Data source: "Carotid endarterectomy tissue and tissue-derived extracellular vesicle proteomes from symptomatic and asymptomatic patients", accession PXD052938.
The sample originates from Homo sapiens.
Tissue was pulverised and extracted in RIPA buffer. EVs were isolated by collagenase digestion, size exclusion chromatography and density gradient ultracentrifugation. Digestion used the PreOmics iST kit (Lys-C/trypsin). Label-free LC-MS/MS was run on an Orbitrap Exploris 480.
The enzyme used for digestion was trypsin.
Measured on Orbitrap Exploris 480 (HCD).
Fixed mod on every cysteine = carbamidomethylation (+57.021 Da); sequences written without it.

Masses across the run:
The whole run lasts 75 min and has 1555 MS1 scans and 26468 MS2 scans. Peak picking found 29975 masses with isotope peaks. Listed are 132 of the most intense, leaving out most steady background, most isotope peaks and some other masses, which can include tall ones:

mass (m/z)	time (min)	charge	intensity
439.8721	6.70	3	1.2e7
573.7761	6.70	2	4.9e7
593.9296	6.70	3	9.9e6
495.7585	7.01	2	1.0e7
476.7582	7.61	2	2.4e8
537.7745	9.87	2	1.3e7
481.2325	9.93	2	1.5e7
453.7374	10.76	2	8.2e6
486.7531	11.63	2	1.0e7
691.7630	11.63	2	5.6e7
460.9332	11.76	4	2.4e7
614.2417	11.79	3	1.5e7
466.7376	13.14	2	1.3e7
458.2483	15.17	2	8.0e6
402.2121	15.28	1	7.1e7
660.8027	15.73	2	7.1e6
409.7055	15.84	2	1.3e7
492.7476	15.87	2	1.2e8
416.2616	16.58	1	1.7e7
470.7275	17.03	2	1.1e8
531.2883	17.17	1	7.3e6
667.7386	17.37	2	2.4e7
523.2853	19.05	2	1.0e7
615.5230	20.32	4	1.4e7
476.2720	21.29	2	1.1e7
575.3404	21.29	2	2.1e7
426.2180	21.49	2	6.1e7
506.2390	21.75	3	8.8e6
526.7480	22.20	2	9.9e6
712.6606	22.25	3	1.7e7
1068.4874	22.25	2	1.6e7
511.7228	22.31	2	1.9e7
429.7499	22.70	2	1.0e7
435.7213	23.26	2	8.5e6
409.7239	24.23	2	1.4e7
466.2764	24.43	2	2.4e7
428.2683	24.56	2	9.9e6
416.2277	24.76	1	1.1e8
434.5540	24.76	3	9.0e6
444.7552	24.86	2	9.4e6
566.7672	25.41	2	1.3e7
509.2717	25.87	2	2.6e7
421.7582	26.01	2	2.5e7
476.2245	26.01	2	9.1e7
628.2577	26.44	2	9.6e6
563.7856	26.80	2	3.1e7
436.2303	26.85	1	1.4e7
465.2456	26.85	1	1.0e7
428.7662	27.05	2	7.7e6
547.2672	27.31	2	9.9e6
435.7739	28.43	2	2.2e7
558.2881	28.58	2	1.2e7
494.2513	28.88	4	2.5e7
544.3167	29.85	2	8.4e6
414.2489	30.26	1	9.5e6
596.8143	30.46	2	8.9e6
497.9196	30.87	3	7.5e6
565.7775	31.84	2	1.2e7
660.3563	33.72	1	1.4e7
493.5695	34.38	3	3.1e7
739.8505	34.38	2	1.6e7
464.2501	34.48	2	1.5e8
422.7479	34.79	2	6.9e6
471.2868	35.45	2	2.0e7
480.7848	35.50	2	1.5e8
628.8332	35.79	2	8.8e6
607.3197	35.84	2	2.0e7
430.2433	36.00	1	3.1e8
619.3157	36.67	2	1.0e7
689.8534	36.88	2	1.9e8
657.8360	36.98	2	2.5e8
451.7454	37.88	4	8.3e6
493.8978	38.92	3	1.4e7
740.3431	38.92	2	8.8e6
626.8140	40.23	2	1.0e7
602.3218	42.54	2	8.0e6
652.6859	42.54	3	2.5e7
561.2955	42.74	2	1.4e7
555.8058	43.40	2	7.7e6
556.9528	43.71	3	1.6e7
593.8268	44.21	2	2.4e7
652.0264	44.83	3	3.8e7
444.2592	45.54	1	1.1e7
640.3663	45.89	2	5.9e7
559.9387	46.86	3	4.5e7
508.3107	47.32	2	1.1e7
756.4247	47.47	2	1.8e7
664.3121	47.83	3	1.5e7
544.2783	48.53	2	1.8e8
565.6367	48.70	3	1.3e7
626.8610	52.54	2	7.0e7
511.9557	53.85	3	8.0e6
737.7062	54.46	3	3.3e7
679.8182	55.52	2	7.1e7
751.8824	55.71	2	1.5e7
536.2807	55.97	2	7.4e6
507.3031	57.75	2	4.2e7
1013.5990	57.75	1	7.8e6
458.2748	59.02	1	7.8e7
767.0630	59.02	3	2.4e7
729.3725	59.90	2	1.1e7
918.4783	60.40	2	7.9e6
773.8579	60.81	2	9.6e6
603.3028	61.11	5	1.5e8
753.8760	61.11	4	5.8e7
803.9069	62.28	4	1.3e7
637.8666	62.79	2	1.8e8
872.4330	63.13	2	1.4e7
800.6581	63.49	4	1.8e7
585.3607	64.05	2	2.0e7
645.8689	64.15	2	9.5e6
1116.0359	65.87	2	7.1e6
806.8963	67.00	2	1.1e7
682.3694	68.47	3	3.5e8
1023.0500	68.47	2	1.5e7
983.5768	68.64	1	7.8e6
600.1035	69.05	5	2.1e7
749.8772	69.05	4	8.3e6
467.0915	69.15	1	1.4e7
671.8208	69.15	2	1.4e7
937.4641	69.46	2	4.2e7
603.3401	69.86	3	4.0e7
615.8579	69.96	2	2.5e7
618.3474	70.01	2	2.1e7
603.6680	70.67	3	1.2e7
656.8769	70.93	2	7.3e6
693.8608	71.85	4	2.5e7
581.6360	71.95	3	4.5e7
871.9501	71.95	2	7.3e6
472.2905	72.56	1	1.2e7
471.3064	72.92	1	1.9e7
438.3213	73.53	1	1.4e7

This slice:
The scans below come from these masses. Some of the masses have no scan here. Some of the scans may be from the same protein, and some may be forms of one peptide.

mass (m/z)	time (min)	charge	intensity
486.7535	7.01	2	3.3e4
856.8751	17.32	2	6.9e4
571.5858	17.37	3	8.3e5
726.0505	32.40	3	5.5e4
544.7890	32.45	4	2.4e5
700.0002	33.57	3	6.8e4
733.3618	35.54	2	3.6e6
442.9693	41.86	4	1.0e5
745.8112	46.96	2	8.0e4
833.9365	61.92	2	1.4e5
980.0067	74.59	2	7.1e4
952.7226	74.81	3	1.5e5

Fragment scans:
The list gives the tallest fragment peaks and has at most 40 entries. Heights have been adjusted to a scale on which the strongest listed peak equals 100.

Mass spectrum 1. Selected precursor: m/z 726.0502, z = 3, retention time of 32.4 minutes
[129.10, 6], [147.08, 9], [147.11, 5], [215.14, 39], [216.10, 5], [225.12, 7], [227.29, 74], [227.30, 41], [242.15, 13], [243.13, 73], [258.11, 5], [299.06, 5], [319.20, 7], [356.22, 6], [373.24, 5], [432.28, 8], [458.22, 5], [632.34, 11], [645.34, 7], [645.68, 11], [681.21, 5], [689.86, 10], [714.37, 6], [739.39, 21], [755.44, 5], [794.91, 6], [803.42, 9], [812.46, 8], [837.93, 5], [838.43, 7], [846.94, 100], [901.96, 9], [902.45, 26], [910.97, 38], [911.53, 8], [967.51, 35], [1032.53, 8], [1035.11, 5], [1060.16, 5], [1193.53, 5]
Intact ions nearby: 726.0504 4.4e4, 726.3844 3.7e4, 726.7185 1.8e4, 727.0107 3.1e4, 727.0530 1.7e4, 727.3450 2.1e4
Matches:
- LEIQSQVDSQHVGHSVLTAK 99%
Protein: Apolipoprotein B-100 (APOB, P04114)
Fragment annotation: 846.94 -> y16++; 243.13 -> b2+; 215.14 -> a2+; 910.97 -> y17++; 967.51 -> y18++; 902.45 -> y17-NH3++; 739.39 -> y14++; 242.15 -> internal-IQ; 632.34 -> y12++; 645.68 -> y18+++ isotope; 689.86 -> y13++; 803.42 -> y15++; 901.96 -> y17-H2O++; 812.46 -> y8+; 432.28 -> y4+; 911.53 -> y9+; 838.43 -> y16-NH3++; 225.12 -> b2-H2O+; 645.34 -> y18+++; 319.20 -> y3+; 129.10 -> y1-H2O+; 356.22 -> b3+; 794.91 -> y15-NH3++; 755.44 -> y7+; 216.10 -> internal-QS; 837.93 -> y16-H2O++; 147.11 -> y1+; 458.22 -> internal-EIQS

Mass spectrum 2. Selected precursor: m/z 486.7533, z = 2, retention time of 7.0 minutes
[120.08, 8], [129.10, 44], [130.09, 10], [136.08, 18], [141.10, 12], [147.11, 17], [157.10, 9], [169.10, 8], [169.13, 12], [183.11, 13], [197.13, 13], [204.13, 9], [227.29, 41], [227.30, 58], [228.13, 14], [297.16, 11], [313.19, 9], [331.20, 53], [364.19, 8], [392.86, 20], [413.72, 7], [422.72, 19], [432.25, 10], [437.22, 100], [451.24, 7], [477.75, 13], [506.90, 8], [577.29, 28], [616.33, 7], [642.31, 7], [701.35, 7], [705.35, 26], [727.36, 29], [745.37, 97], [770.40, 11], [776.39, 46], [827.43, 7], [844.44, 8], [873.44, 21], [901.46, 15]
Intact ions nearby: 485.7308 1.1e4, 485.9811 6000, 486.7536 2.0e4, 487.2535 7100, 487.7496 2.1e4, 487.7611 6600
Matches:
- AGVETT(-h2o)TPSK 45%
- AGVET(-h2o)TTPSK 35%
- AGVE(-h2o)TTTPSK 5%
- other 15%
The peaks do not settle the modification site.
Protein: Immunoglobulin lambda constant 2 (IGLC2, P0DOY2) (or a close relative)
Fragment annotation (top candidate): 745.37 -> y7+; 331.20 -> y3+; 129.10 -> y1-H2O+; 727.36 -> y7-H2O+; 422.72 -> y8++; 147.11 -> y1+; 901.46 -> y9+; 228.13 -> b3+; 477.75 -> precursor-H2O++; 130.09 -> y1-NH3+; 432.25 -> y4+; 313.19 -> y3-H2O+; 844.44 -> y8+; 364.19 -> y7-H2O++; 451.24 -> y9++; 642.31 -> b7+; 413.72 -> y8-H2O++; 616.33 -> y6+

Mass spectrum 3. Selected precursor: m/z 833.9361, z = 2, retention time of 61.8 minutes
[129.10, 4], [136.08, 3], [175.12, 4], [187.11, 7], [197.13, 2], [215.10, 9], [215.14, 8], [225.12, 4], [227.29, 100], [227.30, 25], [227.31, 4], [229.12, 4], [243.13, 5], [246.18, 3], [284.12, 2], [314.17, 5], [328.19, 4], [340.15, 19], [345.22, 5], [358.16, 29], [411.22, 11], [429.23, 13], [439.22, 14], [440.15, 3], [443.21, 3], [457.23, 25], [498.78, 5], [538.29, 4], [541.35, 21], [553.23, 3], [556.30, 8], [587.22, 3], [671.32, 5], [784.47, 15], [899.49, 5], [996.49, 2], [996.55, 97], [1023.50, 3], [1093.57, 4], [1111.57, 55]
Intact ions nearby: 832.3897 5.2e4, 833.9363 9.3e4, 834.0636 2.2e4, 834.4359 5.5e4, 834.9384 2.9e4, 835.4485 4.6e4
Matches:
- ELDVVDPDGSVPVGLR 99%
Protein: Leiomodin-1 (LMOD1, P29536)
Fragment annotation: 996.55 -> y10+; 1111.57 -> y11+; 358.16 -> b3+; 457.23 -> b4+; 541.35 -> y5+; 340.15 -> b3-H2O+; 784.47 -> y8+; 439.22 -> b4-H2O+; 429.23 -> a4+; 411.22 -> internal-VVDP; 215.10 -> internal-DV; 215.14 -> a2+; 556.30 -> b5+; 187.11 -> internal-SV; 498.78 -> y10++; 671.32 -> b6+; 345.22 -> y3+; 899.49 -> y9+; 243.13 -> b2+; 314.17 -> internal-DVV; 538.29 -> b5-H2O+; 225.12 -> b2-H2O+; 229.12 -> internal-LD; 328.19 -> internal-LDV; 175.12 -> y1+; 1093.57 -> y11-H2O+; 197.13 -> internal-VP

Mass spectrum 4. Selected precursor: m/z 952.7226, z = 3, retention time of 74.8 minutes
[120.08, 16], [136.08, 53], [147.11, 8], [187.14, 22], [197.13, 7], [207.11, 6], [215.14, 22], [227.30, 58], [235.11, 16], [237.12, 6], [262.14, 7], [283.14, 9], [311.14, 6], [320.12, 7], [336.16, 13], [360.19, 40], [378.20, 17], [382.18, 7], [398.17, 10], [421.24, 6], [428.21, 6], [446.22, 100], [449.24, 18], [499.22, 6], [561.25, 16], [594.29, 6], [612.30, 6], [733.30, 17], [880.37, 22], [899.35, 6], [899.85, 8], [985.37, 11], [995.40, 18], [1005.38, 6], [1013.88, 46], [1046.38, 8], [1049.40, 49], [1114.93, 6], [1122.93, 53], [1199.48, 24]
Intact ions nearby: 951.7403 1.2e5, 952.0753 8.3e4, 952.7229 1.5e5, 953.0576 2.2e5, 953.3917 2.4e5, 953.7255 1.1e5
Matches:
- LTYAYFAGGDAGDAFDGFDFGDDPSDK and a sodium ion in place of a proton (+21.982 Da), position not fixed by the fragments 90%
Protein: Fibrinogen gamma chain (FGG, P02679)
Fragment annotation: 446.22 -> y4+; 1122.93 -> y22++; 136.08 -> immonium Y; 1049.40 -> y21++; 1013.88 -> y20++; 360.19 -> b3-H2O+; 1199.48 -> y11+; 880.37 -> y8+; 215.14 -> b2+; 187.14 -> a2+; 449.24 -> b4+; 995.40 -> y9+; 378.20 -> b3+; 733.30 -> y7+; 561.25 -> y5+; 120.08 -> immonium F; 235.11 -> internal-YA; 336.16 -> internal-TYA; 985.37 -> y19++; 398.17 -> internal-YAY; 283.14 -> internal-YF-CO; 899.85 -> y17++ isotope; 147.11 -> y1+; 262.14 -> y2+; 382.18 -> internal-AYF; 197.13 -> b2-H2O+; 320.12 -> internal-FDG; 311.14 -> internal-YF; 421.24 -> a4+; 428.21 -> y4-H2O+; 1005.38 -> y20-NH3++; 612.30 -> b5+; 207.11 -> internal-YA-CO; 594.29 -> b5-H2O+; 899.35 -> y17++; 499.22 -> internal-TYAY

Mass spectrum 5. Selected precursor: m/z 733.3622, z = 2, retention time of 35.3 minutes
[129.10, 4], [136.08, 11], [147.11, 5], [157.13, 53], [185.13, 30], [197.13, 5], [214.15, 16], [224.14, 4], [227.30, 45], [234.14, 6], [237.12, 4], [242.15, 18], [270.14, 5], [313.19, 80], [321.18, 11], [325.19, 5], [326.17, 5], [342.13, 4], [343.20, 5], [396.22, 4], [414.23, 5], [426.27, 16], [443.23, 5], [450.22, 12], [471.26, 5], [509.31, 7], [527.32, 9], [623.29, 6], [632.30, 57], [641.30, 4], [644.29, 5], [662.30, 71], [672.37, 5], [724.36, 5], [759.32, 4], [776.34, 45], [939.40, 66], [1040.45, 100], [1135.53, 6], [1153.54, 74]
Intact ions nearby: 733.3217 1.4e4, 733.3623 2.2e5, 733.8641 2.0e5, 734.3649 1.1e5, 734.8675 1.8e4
Matches:
- AIQLTYNPDESSK 99%
Protein: Fibrinogen gamma chain (FGG, P02679)
Fragment annotation: 1040.45 -> y9+; 313.19 -> b3+; 1153.54 -> y10+; 662.30 -> y6+; 939.40 -> y8+; 632.30 -> y11-H2O++; 157.13 -> a2+; 776.34 -> y7+; 185.13 -> b2+; 242.15 -> internal-IQ; 214.15 -> internal-IQ-CO; 426.27 -> b4+; 450.22 -> y4+; 136.08 -> immonium Y; 321.18 -> y3+; 527.32 -> b5+; 509.31 -> b5-H2O+; 1135.53 -> y10-H2O+; 234.14 -> y2+; 672.37 -> b6-H2O+; 724.36 -> precursor-H2O++; 147.11 -> y1+; 325.19 -> internal-QLT-H2O; 343.20 -> internal-QLT; 644.29 -> y6-H2O+; 759.32 -> y7-NH3+; 641.30 -> y11++; 342.13 -> internal-PDE; 129.10 -> y1-H2O+

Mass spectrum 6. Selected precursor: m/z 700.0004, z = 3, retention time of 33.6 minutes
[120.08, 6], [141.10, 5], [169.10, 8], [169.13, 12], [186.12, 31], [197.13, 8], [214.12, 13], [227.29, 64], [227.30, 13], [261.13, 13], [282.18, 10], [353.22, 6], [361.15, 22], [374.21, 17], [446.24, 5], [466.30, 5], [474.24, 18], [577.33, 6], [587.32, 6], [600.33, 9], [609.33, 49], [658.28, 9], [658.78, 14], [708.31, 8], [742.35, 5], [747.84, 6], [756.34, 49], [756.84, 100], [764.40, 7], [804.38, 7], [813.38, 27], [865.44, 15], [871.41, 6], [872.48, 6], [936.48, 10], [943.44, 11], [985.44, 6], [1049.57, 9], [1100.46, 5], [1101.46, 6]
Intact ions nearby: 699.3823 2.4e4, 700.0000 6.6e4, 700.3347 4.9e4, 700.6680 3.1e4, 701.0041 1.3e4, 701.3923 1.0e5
Matches:
- NVM(ox)LLPVGSADDGAHSQNEK 90%
Protein: Cytosolic non-specific dipeptidase (CNDP2, Q96KP4)
Fragment annotation: 756.34 -> y15++; 186.12 -> a2+; 813.38 -> y7+; 361.15 -> b3+; 474.24 -> b4+; 374.21 -> internal-M(ox)LL; 658.78 -> y13++ isotope; 214.12 -> b2+; 658.28 -> y13++; 1049.57 -> b11-CH4SO+; 1101.46 -> y10+ isotope; 587.32 -> b5+; 985.44 -> y9+; 742.35 -> y6+; 1100.46 -> y10+; 446.24 -> a4+

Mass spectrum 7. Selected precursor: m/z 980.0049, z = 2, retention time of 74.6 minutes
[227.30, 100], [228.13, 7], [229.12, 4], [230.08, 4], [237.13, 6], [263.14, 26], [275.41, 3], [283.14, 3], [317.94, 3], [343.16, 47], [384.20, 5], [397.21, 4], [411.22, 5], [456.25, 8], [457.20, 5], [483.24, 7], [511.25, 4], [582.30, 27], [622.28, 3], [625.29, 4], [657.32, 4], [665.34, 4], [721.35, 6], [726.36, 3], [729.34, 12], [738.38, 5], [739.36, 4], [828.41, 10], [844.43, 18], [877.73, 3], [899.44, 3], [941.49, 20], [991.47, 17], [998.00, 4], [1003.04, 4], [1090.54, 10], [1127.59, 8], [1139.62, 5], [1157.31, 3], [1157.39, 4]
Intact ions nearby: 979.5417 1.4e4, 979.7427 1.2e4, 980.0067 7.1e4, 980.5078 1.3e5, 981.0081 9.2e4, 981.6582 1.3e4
Matches:
- LNDLNSVLVM(ox)PTFHVPF 99%
Protein: Apolipoprotein B-100 (APOB, P04114)
Fragment annotation: 343.16 -> b3+; 582.30 -> internal-PTFHV; 263.14 -> y2+; 844.43 -> y7+; 991.47 -> y8+; 1090.54 -> y9+; 456.25 -> b4+; 228.13 -> b2+; 483.24 -> internal-PTFH; 1139.62 -> y10-CH4SO+; 738.38 -> b7-H2O+; 384.20 -> internal-FHV; 457.20 -> internal-NDLN; 739.36 -> b7-NH3+; 657.32 -> b6+

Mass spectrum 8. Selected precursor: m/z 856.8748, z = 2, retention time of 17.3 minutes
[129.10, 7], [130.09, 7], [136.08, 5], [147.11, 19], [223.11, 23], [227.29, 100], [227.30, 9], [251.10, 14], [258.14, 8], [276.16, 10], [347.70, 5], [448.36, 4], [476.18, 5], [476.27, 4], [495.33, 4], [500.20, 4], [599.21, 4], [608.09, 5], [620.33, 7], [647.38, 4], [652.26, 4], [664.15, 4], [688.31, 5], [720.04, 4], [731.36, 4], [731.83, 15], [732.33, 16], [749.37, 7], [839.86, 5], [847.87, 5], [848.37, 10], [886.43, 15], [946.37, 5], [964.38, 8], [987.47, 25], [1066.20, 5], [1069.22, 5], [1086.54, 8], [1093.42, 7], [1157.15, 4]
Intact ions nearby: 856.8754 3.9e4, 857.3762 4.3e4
Matches:
- SYSCQ(deam)VTHEGSTVEK 99%
Protein: Immunoglobulin lambda constant 2 (IGLC2, P0DOY2) (or a close relative)
Fragment annotation: 987.47 -> y9+; 223.11 -> a2+; 147.11 -> y1+; 732.33 -> y13++ isotope; 731.83 -> y13++; 886.43 -> y8+; 251.10 -> b2+; 848.37 -> precursor-NH3++; 276.16 -> y2+; 258.14 -> y2-H2O+; 1086.54 -> y10+; 964.38 -> b8+; 749.37 -> y7+; 1093.42 -> b9+; 620.33 -> y6+; 130.09 -> y1-NH3+; 129.10 -> y1-H2O+; 688.31 -> y12++; 136.08 -> immonium Y; 946.37 -> b8-H2O+; 847.87 -> precursor-H2O++; 476.18 -> internal-SCQ(deam)V; 731.36 -> y7-H2O+; 476.27 -> y4+

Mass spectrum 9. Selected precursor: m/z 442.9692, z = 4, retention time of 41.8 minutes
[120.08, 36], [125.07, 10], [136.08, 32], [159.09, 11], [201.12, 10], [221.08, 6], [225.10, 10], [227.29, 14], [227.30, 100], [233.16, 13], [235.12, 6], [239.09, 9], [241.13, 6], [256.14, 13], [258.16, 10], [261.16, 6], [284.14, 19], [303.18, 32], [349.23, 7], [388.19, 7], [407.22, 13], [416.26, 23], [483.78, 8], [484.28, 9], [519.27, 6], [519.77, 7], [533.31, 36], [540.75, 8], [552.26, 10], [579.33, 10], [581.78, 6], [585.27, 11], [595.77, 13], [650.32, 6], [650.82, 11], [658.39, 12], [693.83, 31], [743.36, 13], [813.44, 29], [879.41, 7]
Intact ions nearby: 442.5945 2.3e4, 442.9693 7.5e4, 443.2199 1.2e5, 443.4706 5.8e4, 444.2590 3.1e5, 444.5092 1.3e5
Matches:
- PWVSDFSHPHYLAGR 99%
Protein: Cytosolic non-specific dipeptidase (CNDP2, Q96KP4)
Fragment annotation: 120.08 -> immonium F; 303.18 -> y3+; 136.08 -> immonium Y; 693.83 -> y12++; 813.44 -> y7+; 416.26 -> y4+; 284.14 -> b2+; 256.14 -> a2+; 407.22 -> y7++; 743.36 -> y13++; 595.77 -> b10++; 159.09 -> immonium W; 585.27 -> b5+; 579.33 -> y5+; 225.10 -> internal-SH; 519.77 -> y9++ isotope; 235.12 -> internal-HP; 650.32 -> y11++; 519.27 -> y9++

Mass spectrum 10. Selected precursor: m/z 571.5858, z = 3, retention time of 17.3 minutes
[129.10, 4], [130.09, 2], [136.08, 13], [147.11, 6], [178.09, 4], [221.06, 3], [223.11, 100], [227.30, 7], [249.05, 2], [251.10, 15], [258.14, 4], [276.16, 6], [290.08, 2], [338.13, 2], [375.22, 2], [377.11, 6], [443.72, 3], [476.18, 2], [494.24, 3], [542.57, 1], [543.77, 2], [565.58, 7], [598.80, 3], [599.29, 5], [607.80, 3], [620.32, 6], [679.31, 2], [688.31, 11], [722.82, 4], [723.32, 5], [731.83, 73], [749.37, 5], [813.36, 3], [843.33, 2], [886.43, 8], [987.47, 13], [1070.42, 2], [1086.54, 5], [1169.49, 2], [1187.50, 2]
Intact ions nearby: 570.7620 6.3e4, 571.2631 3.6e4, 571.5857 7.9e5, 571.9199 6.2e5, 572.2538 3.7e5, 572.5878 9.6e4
The same neutral mass as scan 8, at another charge and at about the same time. Recurring here: scan 8's y2+, y6+, y7+, y8+, y9+, y10+, y12++ and y13++.
Matches:
- SYSCQ(deam)VTHEGSTVEK 99%
Protein: Immunoglobulin lambda constant 2 (IGLC2, P0DOY2) (or a close relative)
Fragment annotation: 223.11 -> a2+; 731.83 -> y13++; 251.10 -> b2+; 136.08 -> immonium Y; 987.47 -> y9+; 688.31 -> y12++; 886.43 -> y8+; 565.58 -> precursor-H2O+++; 147.11 -> y1+; 377.11 -> internal-SCQ(deam); 620.32 -> y6+; 276.16 -> y2+; 723.32 -> y13-NH3++; 749.37 -> y7+; 599.29 -> y11-H2O++; 1086.54 -> y10+; 129.10 -> y1-H2O+; 722.82 -> y13-H2O++; 258.14 -> y2-H2O+; 813.36 -> y14++; 443.72 -> y8++; 494.24 -> y9++; 543.77 -> y10++; 338.13 -> b3+; 290.08 -> internal-CQ(deam); 130.09 -> y1-NH3+; 375.22 -> y3+; 476.18 -> internal-SCQ(deam)V; 679.31 -> y12-H2O++; 542.57 -> y14+++

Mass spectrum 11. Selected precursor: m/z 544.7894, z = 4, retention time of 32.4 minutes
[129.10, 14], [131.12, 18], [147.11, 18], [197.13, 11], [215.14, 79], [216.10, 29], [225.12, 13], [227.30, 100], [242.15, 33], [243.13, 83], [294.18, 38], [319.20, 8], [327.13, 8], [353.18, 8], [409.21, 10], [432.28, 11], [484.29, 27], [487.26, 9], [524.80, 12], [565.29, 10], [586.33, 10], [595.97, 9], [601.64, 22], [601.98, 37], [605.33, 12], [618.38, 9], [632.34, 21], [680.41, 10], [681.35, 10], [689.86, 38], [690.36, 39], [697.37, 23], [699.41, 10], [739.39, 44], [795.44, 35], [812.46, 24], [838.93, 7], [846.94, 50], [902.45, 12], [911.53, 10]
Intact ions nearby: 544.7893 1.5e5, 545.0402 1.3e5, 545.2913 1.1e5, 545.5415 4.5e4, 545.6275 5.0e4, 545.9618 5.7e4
Same neutral mass as scan 1, at another charge and at about the same time. Recurring here: that scan's y3+, y4+, y8+, y9+, y12++, y13++, y14++ and y16++.
Matches:
- LEIQSQVDSQHVGHSVLTAK 99%
Protein: Apolipoprotein B-100 (APOB, P04114)
Fragment annotation: 243.13 -> b2+; 215.14 -> a2+; 846.94 -> y16++; 739.39 -> y14++; 690.36 -> y13++ isotope; 689.86 -> y13++; 795.44 -> y8-NH3+; 242.15 -> internal-IQ; 216.10 -> internal-QS; 812.46 -> y8+; 632.34 -> y12++; 147.11 -> y1+; 129.10 -> y1-H2O+; 225.12 -> b2-H2O+; 902.45 -> y17-NH3++; 524.80 -> y10++; 432.28 -> y4+; 681.35 -> b6-H2O+; 911.53 -> y9+; 618.38 -> y6+; 319.20 -> y3+

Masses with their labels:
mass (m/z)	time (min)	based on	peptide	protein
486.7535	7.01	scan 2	AGVETT(-h2o)TPSK (site uncertain)	IGLC2 (or a close relative)
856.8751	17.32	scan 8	SYSCQ(deam)VTHEGSTVEK	IGLC2 (or a close relative)
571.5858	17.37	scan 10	SYSCQ(deam)VTHEGSTVEK	IGLC2 (or a close relative)
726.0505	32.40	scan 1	LEIQSQVDSQHVGHSVLTAK	APOB
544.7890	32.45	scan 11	LEIQSQVDSQHVGHSVLTAK	APOB
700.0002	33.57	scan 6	NVM(ox)LLPVGSADDGAHSQNEK	CNDP2
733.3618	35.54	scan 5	AIQLTYNPDESSK	FGG
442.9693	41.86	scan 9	PWVSDFSHPHYLAGR	CNDP2
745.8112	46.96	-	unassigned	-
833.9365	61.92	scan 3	ELDVVDPDGSVPVGLR	LMOD1
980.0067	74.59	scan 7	LNDLNSVLVM(ox)PTFHVPF	APOB
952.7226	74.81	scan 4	LTYAYFAGGDAGDAFDGFDFGDDPSDK with a sodium ion in place of a proton (+21.982 Da) (unlocalised)	FGG

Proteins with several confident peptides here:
- Scans 1, 7 and 11: 2 peptides of Apolipoprotein B-100 (APOB, P04114). These scans cover residues 2986-3005 and 3737-3753 of its 4563 residues.
- Scans 2, 8 and 10: 2 peptides of Immunoglobulin lambda constant 2 (IGLC2, P0DOY2). These scans cover residues 51-60 and 84-98 of its 106 residues. Each could also come from a close relative.
- Scans 4 and 5: 2 peptides of Fibrinogen gamma chain (FGG, P02679). These scans cover residues 89-101 and 302-328 of its 453 residues.
- Scans 6 and 9: 2 peptides of Cytosolic non-specific dipeptidase (CNDP2, Q96KP4). These scans cover residues 384-398 and 431-450 of its 475 residues.